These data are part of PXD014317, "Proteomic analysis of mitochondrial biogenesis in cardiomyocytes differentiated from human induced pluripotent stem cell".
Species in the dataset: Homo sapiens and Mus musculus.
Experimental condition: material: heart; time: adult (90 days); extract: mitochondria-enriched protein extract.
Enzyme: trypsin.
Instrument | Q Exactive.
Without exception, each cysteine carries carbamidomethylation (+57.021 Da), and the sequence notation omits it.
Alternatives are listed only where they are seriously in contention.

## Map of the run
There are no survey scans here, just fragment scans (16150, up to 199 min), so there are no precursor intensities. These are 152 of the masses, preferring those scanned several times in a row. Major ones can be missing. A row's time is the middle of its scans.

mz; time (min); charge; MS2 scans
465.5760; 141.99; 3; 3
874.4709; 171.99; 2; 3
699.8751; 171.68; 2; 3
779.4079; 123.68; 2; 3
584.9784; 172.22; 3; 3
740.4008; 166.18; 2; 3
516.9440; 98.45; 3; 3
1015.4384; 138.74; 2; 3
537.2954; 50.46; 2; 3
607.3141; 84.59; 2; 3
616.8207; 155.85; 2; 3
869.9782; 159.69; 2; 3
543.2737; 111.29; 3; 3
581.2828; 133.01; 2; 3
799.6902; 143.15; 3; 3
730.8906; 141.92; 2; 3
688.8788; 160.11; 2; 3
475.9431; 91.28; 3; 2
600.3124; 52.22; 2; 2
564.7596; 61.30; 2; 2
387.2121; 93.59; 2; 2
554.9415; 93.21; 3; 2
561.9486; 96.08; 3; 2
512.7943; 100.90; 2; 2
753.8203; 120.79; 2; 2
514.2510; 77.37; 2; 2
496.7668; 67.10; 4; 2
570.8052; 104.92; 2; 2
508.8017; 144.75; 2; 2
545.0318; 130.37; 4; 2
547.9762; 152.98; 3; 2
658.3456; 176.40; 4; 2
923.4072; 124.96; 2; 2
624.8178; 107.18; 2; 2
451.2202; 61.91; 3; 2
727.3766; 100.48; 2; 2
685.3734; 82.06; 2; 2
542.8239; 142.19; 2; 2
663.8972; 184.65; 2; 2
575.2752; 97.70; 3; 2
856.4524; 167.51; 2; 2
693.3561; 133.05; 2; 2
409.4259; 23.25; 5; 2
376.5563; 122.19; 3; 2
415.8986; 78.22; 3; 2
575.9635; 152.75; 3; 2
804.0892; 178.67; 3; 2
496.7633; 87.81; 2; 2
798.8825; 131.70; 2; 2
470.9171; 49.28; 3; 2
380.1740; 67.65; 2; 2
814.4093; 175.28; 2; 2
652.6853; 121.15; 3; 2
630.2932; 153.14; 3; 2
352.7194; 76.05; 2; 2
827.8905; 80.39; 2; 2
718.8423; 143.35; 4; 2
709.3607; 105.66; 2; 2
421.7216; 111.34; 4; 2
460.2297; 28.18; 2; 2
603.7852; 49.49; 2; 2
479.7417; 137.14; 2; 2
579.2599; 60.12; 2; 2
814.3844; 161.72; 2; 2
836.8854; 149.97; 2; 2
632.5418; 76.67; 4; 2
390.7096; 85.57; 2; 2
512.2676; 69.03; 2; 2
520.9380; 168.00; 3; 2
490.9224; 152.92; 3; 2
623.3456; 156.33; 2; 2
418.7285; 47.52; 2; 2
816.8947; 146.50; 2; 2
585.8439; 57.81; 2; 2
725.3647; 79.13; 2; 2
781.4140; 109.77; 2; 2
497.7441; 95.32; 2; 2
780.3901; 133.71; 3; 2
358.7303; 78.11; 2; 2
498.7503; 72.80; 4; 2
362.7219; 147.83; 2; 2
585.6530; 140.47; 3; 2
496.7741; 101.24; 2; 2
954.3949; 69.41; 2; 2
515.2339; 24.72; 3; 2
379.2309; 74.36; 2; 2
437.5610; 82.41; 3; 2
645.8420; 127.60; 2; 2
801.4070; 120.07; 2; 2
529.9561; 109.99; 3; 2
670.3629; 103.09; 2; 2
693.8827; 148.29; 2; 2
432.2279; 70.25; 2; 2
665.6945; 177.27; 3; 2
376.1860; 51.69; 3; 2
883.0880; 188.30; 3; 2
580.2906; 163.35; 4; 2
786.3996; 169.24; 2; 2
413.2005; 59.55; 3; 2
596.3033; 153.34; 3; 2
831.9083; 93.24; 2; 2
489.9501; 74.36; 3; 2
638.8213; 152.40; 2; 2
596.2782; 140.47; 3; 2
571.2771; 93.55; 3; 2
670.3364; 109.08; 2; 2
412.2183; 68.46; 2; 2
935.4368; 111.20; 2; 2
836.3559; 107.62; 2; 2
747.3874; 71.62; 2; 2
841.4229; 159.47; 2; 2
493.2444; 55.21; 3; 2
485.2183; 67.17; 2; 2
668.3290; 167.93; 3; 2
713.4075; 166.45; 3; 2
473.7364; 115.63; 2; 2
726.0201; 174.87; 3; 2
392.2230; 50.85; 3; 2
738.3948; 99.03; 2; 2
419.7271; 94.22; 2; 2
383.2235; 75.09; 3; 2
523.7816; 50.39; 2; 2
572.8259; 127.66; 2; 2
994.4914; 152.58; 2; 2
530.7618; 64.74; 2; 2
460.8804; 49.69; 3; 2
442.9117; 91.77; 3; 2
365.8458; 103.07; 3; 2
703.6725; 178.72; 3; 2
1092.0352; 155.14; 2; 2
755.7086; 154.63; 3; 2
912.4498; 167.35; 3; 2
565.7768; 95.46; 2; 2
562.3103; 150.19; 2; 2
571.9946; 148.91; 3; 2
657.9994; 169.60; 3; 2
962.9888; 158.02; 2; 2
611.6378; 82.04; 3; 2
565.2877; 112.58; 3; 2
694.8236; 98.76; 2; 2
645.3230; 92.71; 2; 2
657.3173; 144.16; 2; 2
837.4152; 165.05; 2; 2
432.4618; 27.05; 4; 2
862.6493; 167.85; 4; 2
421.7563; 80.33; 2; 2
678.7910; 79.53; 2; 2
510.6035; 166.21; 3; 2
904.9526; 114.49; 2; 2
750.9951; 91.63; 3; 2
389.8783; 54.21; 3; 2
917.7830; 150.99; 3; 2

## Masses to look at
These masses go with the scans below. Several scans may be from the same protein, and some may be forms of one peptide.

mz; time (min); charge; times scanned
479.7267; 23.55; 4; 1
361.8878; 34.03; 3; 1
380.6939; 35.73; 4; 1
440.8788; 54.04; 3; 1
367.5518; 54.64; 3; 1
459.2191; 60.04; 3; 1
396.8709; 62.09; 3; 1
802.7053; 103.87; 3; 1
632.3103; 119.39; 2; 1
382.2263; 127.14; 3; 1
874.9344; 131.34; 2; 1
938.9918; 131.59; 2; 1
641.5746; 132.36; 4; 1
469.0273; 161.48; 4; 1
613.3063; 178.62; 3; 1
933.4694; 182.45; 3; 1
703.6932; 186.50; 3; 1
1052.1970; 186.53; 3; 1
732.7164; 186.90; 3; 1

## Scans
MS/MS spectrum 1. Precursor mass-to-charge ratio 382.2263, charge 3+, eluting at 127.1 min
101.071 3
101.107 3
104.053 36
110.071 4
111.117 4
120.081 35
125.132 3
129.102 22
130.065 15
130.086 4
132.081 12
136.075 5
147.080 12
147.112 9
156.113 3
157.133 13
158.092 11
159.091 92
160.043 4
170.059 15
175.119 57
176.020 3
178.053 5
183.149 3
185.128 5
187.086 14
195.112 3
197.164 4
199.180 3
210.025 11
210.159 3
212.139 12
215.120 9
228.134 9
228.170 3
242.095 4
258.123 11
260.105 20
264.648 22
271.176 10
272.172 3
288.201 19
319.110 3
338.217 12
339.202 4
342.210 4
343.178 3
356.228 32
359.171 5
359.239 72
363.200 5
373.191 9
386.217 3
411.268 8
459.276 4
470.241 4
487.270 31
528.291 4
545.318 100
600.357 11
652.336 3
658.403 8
Potential peptides:
#1 KVQMLWALR, probability 99%
From: D-2-hydroxyglutarate dehydrogenase, mitochondrial (D2hgdh, Q8CIM3)
Fragment assignments: y4 (545.318), Imm-W (159.091), y3 (359.239), y1 (175.119), Imm-M (104.053), b3 (356.228), b4 (487.270), y4-NH3²⁺ (264.648), int. QM (260.105), y2 (288.201), int. AL-CO (157.133), b3-H2O (338.217), y1-NH3 (158.092), b5 (600.357), int. WA (258.123), y2-NH3 (271.176), int. VQ (228.134), int. QML (373.191), y5 (658.403), int. VQM (359.171), int. AL (185.128), b3-NH3 (339.202), a4 (459.276), y4-NH3 (528.291), y3-NH3 (342.210), b4-NH3 (470.241), b2-H2O (210.159), a1 (101.107), b2 (228.170), Imm-Q (101.071)

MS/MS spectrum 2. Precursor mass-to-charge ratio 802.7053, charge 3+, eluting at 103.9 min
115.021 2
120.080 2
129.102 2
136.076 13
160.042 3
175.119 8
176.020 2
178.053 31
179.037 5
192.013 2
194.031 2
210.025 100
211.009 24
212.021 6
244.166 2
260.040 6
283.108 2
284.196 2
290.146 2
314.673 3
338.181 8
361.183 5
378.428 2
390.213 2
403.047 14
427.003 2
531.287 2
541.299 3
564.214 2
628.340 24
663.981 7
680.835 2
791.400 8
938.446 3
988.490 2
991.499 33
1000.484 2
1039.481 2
Potential peptides:
#1 KDLYANNVM(+15.99)SGGTTM(+15.99)YPGIADR, probability 90%
From: Actin, alpha skeletal muscle (Acta1, P68134)
Fragment assignments: y6 (628.340), Imm-Y (136.076), y1 (175.119), y7 (791.400), y3 (361.183), y6²⁺ (314.673), y8 (938.446), y9 (1039.481), y5 (531.287), y2 (290.146)

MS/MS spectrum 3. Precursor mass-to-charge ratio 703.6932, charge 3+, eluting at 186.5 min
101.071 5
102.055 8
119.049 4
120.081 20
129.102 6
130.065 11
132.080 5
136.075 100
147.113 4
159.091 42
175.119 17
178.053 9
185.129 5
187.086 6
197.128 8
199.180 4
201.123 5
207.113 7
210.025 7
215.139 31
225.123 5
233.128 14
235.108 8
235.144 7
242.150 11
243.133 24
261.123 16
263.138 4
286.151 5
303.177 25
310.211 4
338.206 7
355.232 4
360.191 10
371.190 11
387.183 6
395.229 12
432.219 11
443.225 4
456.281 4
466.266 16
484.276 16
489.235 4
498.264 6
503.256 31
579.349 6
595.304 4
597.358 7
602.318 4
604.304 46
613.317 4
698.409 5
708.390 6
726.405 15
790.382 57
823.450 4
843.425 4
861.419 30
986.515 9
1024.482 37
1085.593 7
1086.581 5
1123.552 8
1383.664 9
Potential peptides:
#1 ELLGALEPYVYAWTAEQR, probability 99%
From: D-2-hydroxyglutarate dehydrogenase, mitochondrial (D2hgdh, Q8CIM3)
Fragment assignments: Imm-Y (136.075), y6 (790.382), y5 (604.304), Imm-W (159.091), y8 (1024.482), a2 (215.139), y4 (503.256), y7 (861.419), y2 (303.177), b2 (243.133), y1 (175.119), int. PY (261.123), b5-H2O (466.266), b5 (484.276), b7 (726.405), int. PY-CO (233.128), b4-H2O (395.229), int. LGA (242.150), int. GALE (371.190), y3 (432.219), int. PYV (360.191), b9 (986.515), y11 (1383.664), a1 (102.055), int. YA (235.108), y9 (1123.552), int. YV-CO (235.144), b6 (597.358), b3-H2O (338.206), int. YA-CO (207.113), b10 (1085.593), b6-H2O (579.349), y6-NH3²⁺ (387.183), b7-H2O (708.390), a7 (698.409), y2-NH3 (286.151), b2-H2O (225.123), int. AL (185.129), Imm-Q (101.071), a5 (456.281), int. LLGA (355.232), int. YV (263.138), int. EPYV (489.235), b8 (823.450)

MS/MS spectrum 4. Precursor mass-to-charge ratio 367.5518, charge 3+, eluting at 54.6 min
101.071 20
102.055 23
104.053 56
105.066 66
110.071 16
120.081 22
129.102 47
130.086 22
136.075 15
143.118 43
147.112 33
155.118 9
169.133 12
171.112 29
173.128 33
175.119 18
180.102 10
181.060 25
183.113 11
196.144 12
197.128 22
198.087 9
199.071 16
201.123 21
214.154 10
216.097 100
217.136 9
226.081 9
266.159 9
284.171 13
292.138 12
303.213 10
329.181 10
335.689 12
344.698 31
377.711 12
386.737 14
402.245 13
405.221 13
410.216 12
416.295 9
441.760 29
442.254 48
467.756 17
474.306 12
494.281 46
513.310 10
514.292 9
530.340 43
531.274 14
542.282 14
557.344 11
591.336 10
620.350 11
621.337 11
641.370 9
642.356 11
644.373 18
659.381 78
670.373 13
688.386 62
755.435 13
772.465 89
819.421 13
Potential peptides:
#1 LSQLENLRK, probability 99%
From: ATP synthase subunit s, mitochondrial (Dmac2l, Q9CRA7)
Fragment assignments: y6 (772.465), y5 (659.381), y7-NH3²⁺ (442.254), y1-H2O (129.102), y8²⁺ (494.281), y4 (530.340), y1 (147.112), a2 (173.128), y7-H2O²⁺ (441.760), Imm-E (102.055), y1-NH3 (130.086), b2 (201.123), Imm-Q (101.071), y6²⁺ (386.737), y6-NH3 (755.435), y5-NH3 (642.356), b2-H2O (183.113), y2 (303.213), y4-NH3 (513.310), b3 (329.181), y3 (416.295), y5-H2O (641.370)

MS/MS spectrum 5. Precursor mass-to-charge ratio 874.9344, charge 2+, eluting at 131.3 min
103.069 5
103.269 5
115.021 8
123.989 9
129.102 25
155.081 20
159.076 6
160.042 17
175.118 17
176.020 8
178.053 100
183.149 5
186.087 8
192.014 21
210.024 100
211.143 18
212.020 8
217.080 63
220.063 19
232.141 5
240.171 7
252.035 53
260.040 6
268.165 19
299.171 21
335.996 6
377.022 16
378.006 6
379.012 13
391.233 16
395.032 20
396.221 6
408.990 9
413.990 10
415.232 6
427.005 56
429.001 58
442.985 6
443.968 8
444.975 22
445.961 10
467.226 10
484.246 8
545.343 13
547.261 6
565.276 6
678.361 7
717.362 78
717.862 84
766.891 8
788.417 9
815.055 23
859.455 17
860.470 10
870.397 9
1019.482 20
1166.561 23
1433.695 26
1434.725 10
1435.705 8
Potential peptides:
#1 SEVPGIFCAGADLKER, probability 99%
From: Methylglutaconyl-CoA hydratase, mitochondrial (Auh, Q9JLZ3)
Fragment assignments: y13²⁺ isotope (717.862), y13²⁺ (717.362), b2 (217.080), y13 (1433.695), y10 (1166.561), y9 (1019.482), int. PGI (268.165), y8 (859.455), y1 (175.118), y4 (545.343), y7 (788.417), y14²⁺ (766.891), y3-NH3 (415.232)

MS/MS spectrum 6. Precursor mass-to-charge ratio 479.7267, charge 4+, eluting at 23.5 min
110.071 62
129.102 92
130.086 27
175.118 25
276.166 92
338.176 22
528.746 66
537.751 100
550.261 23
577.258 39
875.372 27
Potential peptides:
#1 RVECSDQKAPPAGEDTR, probability 90%
From: Tripartite motif-containing protein 72 (Trim72, Q1XH17)
Fragment assignments: b9²⁺ (537.751), y2 (276.166), b9-H2O²⁺ (528.746), y5 (577.258), b7 (875.372), y1 (175.118)

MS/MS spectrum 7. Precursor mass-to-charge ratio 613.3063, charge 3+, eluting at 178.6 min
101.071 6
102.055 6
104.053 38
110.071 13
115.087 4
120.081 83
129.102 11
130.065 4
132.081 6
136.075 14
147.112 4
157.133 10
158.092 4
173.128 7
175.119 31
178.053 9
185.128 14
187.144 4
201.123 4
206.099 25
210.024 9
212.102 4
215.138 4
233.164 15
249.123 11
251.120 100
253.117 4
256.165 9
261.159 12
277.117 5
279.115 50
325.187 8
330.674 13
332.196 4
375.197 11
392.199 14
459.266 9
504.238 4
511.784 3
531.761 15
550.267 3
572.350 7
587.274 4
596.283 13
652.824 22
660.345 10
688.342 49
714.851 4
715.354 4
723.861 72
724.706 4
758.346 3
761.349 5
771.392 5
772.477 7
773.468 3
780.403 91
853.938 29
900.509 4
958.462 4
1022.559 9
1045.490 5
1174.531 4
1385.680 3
Potential peptides:
#1 MFLAALESSLDREAER, probability 99%
From: Tripartite motif-containing protein 72 (Trim72, Q1XH17)
Fragment assignments: a2 (251.120), y14²⁺ (780.403), Imm-F (120.081), y13²⁺ (723.861), b2 (279.115), y12²⁺ (688.342), Imm-M (104.053), y1 (175.119), y15²⁺ (853.938), y11²⁺ (652.824), y9²⁺ (531.761), int. FL-CO (233.164), b3 (392.199), int. LA (185.128), y10²⁺ (596.283), y5²⁺ (330.674), int. FL (261.159), y3 (375.197), int. LA-CO (157.133), y5 (660.345), int. LAA (256.165), int. SL-CO (173.128), Imm-E (102.055), y14-H2O²⁺ (771.392), y9-NH3 (1045.490), y1-NH3 (158.092), y10-H2O²⁺ (587.274), y10-NH3 (1174.531), y4 (504.238), y13-NH3²⁺ (715.354), int. FLA (332.196), int. SL (201.123), y13-H2O²⁺ (714.851), y8-NH3 (958.462), y6-NH3 (758.346)

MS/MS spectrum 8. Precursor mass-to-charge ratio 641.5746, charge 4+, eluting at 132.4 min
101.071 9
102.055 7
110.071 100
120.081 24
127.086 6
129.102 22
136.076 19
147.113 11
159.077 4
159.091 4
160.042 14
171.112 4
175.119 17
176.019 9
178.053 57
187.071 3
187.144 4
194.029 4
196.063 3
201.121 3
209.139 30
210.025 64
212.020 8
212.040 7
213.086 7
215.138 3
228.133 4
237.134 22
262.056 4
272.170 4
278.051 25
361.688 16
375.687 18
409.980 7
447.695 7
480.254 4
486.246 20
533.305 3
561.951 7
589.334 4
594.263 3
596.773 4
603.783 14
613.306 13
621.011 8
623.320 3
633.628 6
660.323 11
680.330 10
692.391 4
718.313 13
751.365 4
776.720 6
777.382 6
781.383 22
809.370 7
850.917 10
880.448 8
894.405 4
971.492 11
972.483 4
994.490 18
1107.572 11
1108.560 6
Potential peptides:
#1 HVVGYGHLGDGNLHLNVTAEAFSR, probability 99%
From: D-2-hydroxyglutarate dehydrogenase, mitochondrial (D2hgdh, Q8CIM3)
Fragment assignments: Imm-H (110.071), a2 (209.139), Imm-F (120.081), b2 (237.134), y7 (781.383), b14³⁺ (486.246), Imm-Y (136.076), b7²⁺ (375.687), y9 (994.490), y1 (175.119), b12²⁺ (603.783), b6 (613.306), y10 (1107.572), b13²⁺ (660.323), y16²⁺ (850.917), y6 (680.330), y8 (880.448), b16³⁺ (561.951), Imm-E (102.055), int. LG (171.112), y4 (480.254), int. NL (228.133), int. VT (201.121)

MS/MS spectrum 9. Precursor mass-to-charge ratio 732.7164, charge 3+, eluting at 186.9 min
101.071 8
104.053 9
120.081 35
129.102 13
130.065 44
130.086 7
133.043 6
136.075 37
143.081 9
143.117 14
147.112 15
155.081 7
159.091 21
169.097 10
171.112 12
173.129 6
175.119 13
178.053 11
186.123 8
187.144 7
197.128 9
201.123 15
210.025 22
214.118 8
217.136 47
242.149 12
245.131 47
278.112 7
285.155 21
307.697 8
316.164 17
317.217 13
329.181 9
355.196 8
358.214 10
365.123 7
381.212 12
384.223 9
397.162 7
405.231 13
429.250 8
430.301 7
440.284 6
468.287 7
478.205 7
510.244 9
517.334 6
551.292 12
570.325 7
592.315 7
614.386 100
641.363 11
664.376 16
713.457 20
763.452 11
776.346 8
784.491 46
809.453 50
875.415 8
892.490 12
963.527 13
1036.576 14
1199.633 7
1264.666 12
Potential peptides:
#1 AVNVAFLGCPGFAEVLQTFR, probability 90%
From: D-2-hydroxyglutarate dehydrogenase, mitochondrial (D2hgdh, Q8CIM3)
Fragment assignments: Imm-F (120.081), b3 (285.155), y5 (664.376), a2 (143.117), y1 (175.119), y8 (963.527), b2 (171.112), y7 (892.490), y11 (1264.666), y4 (551.292), y6 (763.452), b4 (384.223), Imm-Q (101.071), Imm-C(cam) (133.043)

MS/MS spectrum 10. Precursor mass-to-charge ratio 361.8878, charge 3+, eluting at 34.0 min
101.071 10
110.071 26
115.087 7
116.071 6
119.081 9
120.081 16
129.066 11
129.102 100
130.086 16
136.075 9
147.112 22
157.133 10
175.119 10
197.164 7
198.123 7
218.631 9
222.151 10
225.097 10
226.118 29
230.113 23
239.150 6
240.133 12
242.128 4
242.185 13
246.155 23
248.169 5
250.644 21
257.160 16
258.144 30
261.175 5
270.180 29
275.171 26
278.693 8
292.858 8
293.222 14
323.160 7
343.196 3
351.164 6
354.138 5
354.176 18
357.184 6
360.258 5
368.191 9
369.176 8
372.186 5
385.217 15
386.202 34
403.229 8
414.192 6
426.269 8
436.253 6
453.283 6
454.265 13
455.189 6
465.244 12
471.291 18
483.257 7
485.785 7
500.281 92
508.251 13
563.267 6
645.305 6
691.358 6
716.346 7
Potential peptides:
#1 LKTQLPQQK, probability 99%
From: Tripartite motif-containing protein 72 (Trim72, Q1XH17)
Fragment assignments: y1-H2O (129.102), y4 (500.281), y3-NH3 (386.202), y2-NH3 (258.144), y2 (275.171), y1 (147.112), y4²⁺ (250.644), int. PQQ (354.176), b4 (471.291), y2-H2O (257.160), y1-NH3 (130.086), y3-H2O (385.217), b2 (242.185), b4-NH3 (454.265), Imm-Q (101.071), y3 (403.229), y8²⁺ (485.785), y4-NH3 (483.257), b4-H2O (453.283), y4-NH3²⁺ (242.128), int. TQL (343.196)

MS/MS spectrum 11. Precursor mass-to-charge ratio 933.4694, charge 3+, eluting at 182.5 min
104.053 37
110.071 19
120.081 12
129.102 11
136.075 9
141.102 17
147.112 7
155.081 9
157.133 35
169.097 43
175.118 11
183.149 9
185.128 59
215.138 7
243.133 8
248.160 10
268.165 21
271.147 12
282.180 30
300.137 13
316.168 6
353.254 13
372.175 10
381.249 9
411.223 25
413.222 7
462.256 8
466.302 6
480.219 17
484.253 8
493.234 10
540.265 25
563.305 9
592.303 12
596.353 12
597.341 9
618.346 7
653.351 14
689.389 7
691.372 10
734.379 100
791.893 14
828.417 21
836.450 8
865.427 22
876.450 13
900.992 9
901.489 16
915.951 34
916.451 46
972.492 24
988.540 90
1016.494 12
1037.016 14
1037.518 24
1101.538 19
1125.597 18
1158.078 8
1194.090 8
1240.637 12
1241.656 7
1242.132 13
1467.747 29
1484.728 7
Potential peptides:
#1 ALMPALEELTFDPSSAHPSLVVSSSGR, probability 99%
From: Tripartite motif-containing protein 72 (Trim72, Q1XH17)
Fragment assignments: y15²⁺ (734.379), y10 (988.540), b2 (185.128), y18²⁺ isotope (916.451), int. PA (169.097), Imm-M (104.053), a2 (157.133), y18²⁺ (915.951), int. PAL (282.180), y15 (1467.747), int. PALEE (540.265), int. PALE (411.223), y20²⁺ isotope (1037.518), y19²⁺ (972.492), y17²⁺ (865.427), y24³⁺ (828.417), Imm-H (110.071), y21²⁺ (1101.538), y11 (1125.597), int. PSSAH (480.219), int. PA-CO (141.102), int. PALEEL (653.351), y20²⁺ (1037.016), y16²⁺ (791.893), int. MPA (300.137), y24²⁺ (1242.132), Imm-F (120.081), y6 (592.303), y1 (175.118), y5 (493.234), int. LEE (372.175), y7 (691.372), y11²⁺ (563.305), b6 (597.341), y22²⁺ (1158.078), int. LE (243.133), b5 (484.253), int. LT (215.138), b4 (413.222), b3 (316.168)

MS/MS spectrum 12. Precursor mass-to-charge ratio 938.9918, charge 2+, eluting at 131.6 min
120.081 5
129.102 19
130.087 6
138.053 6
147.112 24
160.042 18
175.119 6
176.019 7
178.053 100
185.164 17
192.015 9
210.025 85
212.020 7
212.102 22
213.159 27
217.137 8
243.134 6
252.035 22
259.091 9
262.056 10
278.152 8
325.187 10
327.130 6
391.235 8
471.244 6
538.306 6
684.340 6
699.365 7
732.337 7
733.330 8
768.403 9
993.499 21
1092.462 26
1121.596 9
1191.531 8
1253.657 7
Potential peptides:
#1 VLEEVADKPQTEFLMK, probability 99%
From: Tripartite motif-containing protein 72 (Trim72, Q1XH17)
Fragment assignments: b2 (213.159), y1 (147.112), y8 (993.499), y1-H2O (129.102), a2 (185.164), y6 (768.403), y9 (1121.596), y2 (278.152), y3 (391.235), b4 (471.244), y4 (538.306), y1-NH3 (130.087), Imm-F (120.081)

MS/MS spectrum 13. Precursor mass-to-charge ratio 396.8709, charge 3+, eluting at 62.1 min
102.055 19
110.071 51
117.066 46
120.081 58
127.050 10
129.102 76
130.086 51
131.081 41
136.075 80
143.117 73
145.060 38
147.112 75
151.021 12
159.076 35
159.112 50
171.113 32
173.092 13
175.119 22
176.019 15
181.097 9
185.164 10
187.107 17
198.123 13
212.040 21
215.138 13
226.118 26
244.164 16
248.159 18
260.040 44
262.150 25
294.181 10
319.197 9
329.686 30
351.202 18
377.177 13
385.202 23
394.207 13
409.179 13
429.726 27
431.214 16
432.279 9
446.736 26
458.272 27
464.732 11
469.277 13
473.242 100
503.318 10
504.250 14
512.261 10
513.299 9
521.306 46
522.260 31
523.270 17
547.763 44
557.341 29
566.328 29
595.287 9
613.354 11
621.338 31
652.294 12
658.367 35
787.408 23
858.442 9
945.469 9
Potential peptides:
#1 GSVSAEHGLGFK, probability 99%
From: D-2-hydroxyglutarate dehydrogenase, mitochondrial (D2hgdh, Q8CIM3)
Fragment assignments: y9²⁺ (473.242), y1-H2O (129.102), y1 (147.112), int. GL-CO (143.117), Imm-F (120.081), Imm-H (110.071), y1-NH3 (130.086), int. SV-CO (159.112), y5 (521.306), a2 (117.066), int. SA-CO (131.081), b2 (145.060), int. SA (159.076), y6 (658.367), int. GL (171.113), y6²⁺ (329.686), y8²⁺ (429.726), b3-H2O (226.118), y7-H2O²⁺ (385.202), y7 (787.408), Imm-E (102.055), y3 (351.202), int. SV (187.107), y7²⁺ (394.207), y9-NH3²⁺ (464.732), b2-H2O (127.050), y2 (294.181), y8 (858.442), y9 (945.469)
Likely interfering peptide: KLEAAATALATK [z=3] - y2 (248.159), y3 (319.197), y4 (432.279), y5 (503.318), b5 (513.299)

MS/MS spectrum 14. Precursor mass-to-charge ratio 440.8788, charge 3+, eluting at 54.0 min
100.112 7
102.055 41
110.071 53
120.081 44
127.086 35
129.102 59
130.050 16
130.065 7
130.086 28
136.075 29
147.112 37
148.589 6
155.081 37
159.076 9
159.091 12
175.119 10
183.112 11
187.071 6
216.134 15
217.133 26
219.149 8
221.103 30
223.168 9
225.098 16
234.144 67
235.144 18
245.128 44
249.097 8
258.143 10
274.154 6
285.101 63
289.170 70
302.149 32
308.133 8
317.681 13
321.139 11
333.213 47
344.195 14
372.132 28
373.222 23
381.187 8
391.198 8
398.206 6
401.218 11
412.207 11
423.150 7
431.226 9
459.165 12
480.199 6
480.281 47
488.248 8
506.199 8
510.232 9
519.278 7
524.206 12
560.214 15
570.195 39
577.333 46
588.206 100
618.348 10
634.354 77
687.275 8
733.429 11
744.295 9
Potential peptides:
#1 M(+15.99)HSSEVGPFVSK, probability 99%
From: Methylglutaconyl-CoA hydratase, mitochondrial (Auh, Q9JLZ3)
Fragment assignments: b5 (588.206), y6 (634.354), y5²⁺ (289.170), y2 (234.144), b2 (285.101), y1-H2O (129.102), Imm-H (110.071), y4 (480.281), y3 (333.213), y5 (577.333), int. PF (245.128), Imm-F (120.081), Imm-E (102.055), b5-H2O (570.195), int. GP (155.081), y1 (147.112), int. GP-CO (127.086), int. GPF (302.149), b2-CH4SO (221.103), b3 (372.132), y1-NH3 (130.086), int. PF-CO (217.133), int. HS (225.098), y2-H2O (216.134), a5 (560.214), int. PFV (344.195), y6²⁺ (317.681), b4 (459.165), b5-CH4SO (524.206), int. VGPF (401.218), y7 (733.429), b7 (744.295), int. PFVS (431.226), b3-CH4SO (308.133), b6 (687.275)

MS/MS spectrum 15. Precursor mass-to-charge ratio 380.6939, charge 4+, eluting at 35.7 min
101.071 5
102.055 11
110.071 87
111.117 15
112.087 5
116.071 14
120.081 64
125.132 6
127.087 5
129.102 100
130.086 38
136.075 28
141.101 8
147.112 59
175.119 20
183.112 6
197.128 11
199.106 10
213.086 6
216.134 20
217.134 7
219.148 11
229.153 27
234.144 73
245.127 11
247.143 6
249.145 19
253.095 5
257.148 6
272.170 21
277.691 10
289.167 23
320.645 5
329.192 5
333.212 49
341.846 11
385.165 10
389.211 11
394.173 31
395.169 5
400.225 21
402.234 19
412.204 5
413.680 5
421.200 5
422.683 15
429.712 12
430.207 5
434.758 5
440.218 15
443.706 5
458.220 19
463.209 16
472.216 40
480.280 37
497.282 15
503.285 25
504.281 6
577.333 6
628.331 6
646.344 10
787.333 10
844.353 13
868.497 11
Compared with scan 14, this peptide measures about 199.13 Da heavier. Shared peaks include scan 14's y1, y2, y3, y4, y5 and y5²⁺. Shifted by that mass: that scan's b5 to 787.333 (b7 here).
Potential peptides:
#1 AKM(+15.99)HSSEVGPFVSK, probability 99%
From: Methylglutaconyl-CoA hydratase, mitochondrial (Auh, Q9JLZ3)
Fragment assignments: y1-H2O (129.102), Imm-H (110.071), y2 (234.144), Imm-F (120.081), y1 (147.112), y3 (333.212), b9²⁺ (472.216), y1-NH3 (130.086), y4 (480.280), b7²⁺ (394.173), y5²⁺ (289.167), y2-H2O (216.134), b9-H2O²⁺ (463.209), int. FV-CO (219.148), Imm-E (102.055), int. PF (245.127), b7 (787.333), b7-H2O²⁺ (385.165), int. PF-CO (217.134), y5 (577.333), b2-NH3 (183.112), int. FV (247.143), b8²⁺ (443.706), b6-H2O²⁺ (320.645)

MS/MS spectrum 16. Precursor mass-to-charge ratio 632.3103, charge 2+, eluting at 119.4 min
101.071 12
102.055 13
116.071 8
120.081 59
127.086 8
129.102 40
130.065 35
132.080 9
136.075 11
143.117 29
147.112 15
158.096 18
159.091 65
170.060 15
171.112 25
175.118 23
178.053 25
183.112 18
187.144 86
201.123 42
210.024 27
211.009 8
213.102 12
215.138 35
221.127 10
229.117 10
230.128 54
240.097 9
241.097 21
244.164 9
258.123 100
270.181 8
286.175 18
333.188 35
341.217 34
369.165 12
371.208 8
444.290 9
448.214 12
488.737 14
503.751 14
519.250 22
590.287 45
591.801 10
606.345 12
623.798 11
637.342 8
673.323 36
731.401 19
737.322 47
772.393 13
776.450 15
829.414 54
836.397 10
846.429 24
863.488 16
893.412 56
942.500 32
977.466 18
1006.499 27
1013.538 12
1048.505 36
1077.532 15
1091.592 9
Potential peptides:
#1 WALGVM(+15.99)AADASR, probability 99%
From: Tripartite motif-containing protein 72 (Trim72, Q1XH17)
Fragment assignments: b2 (258.123), Imm-W (159.091), y9 (893.412), a2 (230.128), y9-CH4SO (829.414), y7 (737.322), y6 (590.287), y7-CH4SO (673.323), y3 (333.188), int. ALGV (341.217), y10-CH4SO (942.500), y10 (1006.499), y1 (175.118), y5 (519.250), y11 (1077.532), y10²⁺ (503.751), y8-CH4SO (772.393), y11-CH4SO (1013.538), y4 (448.214), y7²⁺ (369.165), p-NH3²⁺ (623.798), y8 (836.397), int. LGV (270.181), b3 (371.208)

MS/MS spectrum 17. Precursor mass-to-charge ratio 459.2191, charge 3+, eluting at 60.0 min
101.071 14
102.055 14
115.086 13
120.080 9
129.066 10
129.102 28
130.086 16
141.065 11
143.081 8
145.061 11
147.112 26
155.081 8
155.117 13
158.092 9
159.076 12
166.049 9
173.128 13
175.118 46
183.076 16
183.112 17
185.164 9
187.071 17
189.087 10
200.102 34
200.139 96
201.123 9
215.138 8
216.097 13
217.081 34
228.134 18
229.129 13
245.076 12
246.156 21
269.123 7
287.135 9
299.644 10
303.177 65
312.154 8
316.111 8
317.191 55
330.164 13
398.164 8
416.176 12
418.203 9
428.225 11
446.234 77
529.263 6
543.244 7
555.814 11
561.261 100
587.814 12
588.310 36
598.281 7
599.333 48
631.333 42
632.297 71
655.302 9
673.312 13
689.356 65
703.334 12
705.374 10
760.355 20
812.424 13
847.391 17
Potential peptides:
#1 AQSELSGAADEAAR, probability 99%
From: ATP synthase F(1) complex subunit delta, mitochondrial (Atp5f1d, Q9D3D9)
Fragment assignments: y5 (561.261), y4 (446.234), y6 (632.297), y3 (317.191), y1 (175.118), b2 (200.102), int. SE (217.081), y2 (246.156), y8 (760.355), int. LS-H2O (183.112), y9 (847.391), int. AD (187.071), b2-NH3 (183.076), Imm-Q (101.071), Imm-E (102.055), int. LS-CO (173.128), y2-NH3 (229.129), int. QS (216.097), int. AA-CO (115.086), b7 (673.312), int. SEL (330.164), int. DE (245.076), b4 (416.176), int. AD-CO (159.076), y7 (703.334), y4-H2O (428.225), int. SG (145.061), int. SE-CO (189.087), int. GA (129.066), y1-NH3 (158.092), b7-H2O (655.302), int. LS (201.123), b3 (287.135), int. AA (143.081), b4-H2O (398.164), int. ADE (316.111), int. SEL-H2O (312.154), b3-H2O (269.123), b6-H2O (598.281), b5 (529.263)

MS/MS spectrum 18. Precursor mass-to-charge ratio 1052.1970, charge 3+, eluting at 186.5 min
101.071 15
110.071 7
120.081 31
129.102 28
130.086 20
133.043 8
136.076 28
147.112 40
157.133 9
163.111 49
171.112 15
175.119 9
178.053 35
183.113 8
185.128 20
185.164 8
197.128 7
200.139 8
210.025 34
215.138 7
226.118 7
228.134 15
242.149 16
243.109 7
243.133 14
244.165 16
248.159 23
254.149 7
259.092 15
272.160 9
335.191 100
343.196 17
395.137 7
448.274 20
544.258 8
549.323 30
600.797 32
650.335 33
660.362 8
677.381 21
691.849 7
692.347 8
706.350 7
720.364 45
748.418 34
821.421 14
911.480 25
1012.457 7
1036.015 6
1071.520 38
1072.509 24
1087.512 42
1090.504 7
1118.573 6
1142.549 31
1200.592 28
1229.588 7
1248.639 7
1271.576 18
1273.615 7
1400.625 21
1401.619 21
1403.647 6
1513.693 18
Potential peptides:
#1 LAINQGM(+15.99)EVDLVTGLAIEEACYAQTISTK, probability 90%
From: Methylglutaconyl-CoA hydratase, mitochondrial (Auh, Q9JLZ3)
Fragment assignments: y3 (335.191), b10 (1087.512), y1 (147.112), y9 (1071.520), y7 (748.418), y10 (1142.549), y5 (549.323), b11 (1200.592), y1-H2O (129.102), Imm-Y (136.076), y8 (911.480), y2 (248.159), y6 (677.381), y12 isotope (1401.619), y12 (1400.625), y1-NH3 (130.086), y4 (448.274), b2 (185.128), y11 (1271.576), int. QTI (343.196), int. GLA (242.149), int. IN (228.134), int. EE (259.092), int. GL (171.112), Imm-Q (101.071), int. IE (243.133), a2 (157.133), int. TGL (272.160), Imm-C(cam) (133.043), y6-NH3 (660.362), int. IN-CO (200.139), int. TGL-H2O (254.149), int. ACY (395.137), int. TI (215.138), int. NQ (243.109), int. TI-H2O (197.128)

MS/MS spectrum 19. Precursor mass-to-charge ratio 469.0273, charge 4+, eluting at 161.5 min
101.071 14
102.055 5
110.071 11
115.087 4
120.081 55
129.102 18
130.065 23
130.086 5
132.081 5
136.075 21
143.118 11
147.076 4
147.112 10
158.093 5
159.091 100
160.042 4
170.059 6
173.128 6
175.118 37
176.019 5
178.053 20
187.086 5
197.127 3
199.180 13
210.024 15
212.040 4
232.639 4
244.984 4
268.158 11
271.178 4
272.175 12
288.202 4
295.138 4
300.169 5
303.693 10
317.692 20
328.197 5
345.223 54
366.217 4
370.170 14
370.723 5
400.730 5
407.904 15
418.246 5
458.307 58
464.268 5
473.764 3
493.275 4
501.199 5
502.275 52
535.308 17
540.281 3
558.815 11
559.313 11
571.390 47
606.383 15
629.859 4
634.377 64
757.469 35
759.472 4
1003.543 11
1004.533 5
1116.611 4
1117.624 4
Potential peptides:
#1 GRLHAVPSQGLWLLGLR, probability 99%
From: Tripartite motif-containing protein 72 (Trim72, Q1XH17)
Fragment assignments: Imm-W (159.091), b6 (634.377), y4 (458.307), y3 (345.223), b10²⁺ (502.275), y5 (571.390), y1 (175.118), y6 (757.469), b6²⁺ (317.692), b5 (535.308), a6 (606.383), int. PSQG (370.170), Imm-Q (101.071), int. LW-CO (272.175), b10 (1003.543), Imm-H (110.071), b5²⁺ (268.158), b11²⁺ isotope (559.313), b11²⁺ (558.815), y3-NH3 (328.197), y1-NH3 (158.093), b4 (464.268), int. LW (300.169), y6-NH3²⁺ (370.723), b8-H2O²⁺ (400.730), b7²⁺ (366.217), b4²⁺ (232.639), y2-NH3 (271.178), y2 (288.202), b9²⁺ (473.764), int. VP (197.127)

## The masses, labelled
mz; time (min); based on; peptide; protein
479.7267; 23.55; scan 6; RVECSDQKAPPAGEDTR; Trim72
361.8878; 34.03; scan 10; LKTQLPQQK; Trim72
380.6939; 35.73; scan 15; AKM(+15.99)HSSEVGPFVSK; Auh
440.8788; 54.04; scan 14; M(+15.99)HSSEVGPFVSK; Auh
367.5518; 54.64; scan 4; LSQLENLRK; Dmac2l
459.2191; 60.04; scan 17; AQSELSGAADEAAR; Atp5f1d
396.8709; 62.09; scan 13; GSVSAEHGLGFK; D2hgdh
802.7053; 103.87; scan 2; KDLYANNVM(+15.99)SGGTTM(+15.99)YPGIADR; Acta1
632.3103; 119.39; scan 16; WALGVM(+15.99)AADASR; Trim72
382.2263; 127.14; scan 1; KVQMLWALR; D2hgdh
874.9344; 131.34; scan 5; SEVPGIFCAGADLKER; Auh
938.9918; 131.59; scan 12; VLEEVADKPQTEFLMK; Trim72
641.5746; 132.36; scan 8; HVVGYGHLGDGNLHLNVTAEAFSR; D2hgdh
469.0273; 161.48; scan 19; GRLHAVPSQGLWLLGLR; Trim72
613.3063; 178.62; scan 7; MFLAALESSLDREAER; Trim72
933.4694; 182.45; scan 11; ALMPALEELTFDPSSAHPSLVVSSSGR; Trim72
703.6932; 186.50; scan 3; ELLGALEPYVYAWTAEQR; D2hgdh
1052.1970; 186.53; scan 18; LAINQGM(+15.99)EVDLVTGLAIEEACYAQTISTK; Auh
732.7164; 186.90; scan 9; AVNVAFLGCPGFAEVLQTFR; D2hgdh

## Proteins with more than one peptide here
- Scans 1, 3, 8, 9 and 13: 5 peptides of D-2-hydroxyglutarate dehydrogenase, mitochondrial (D2hgdh, Q8CIM3). These scans cover residues 292-311, 392-400 and 442-495 of its 535 residues.
- Scans 5, 14, 15 and 18: 4 peptides of Methylglutaconyl-CoA hydratase, mitochondrial (Auh, Q9JLZ3). These scans cover residues 106-135 and 266-294 of its 314 residues.
- Scans 6, 7, 10, 11, 12, 16 and 19: 7 peptides of Tripartite motif-containing protein 72 (Trim72, Q1XH17). These scans cover residues 129-137, 181-196, 225-240, 283-326, 357-368 and 370-386 of its 477 residues.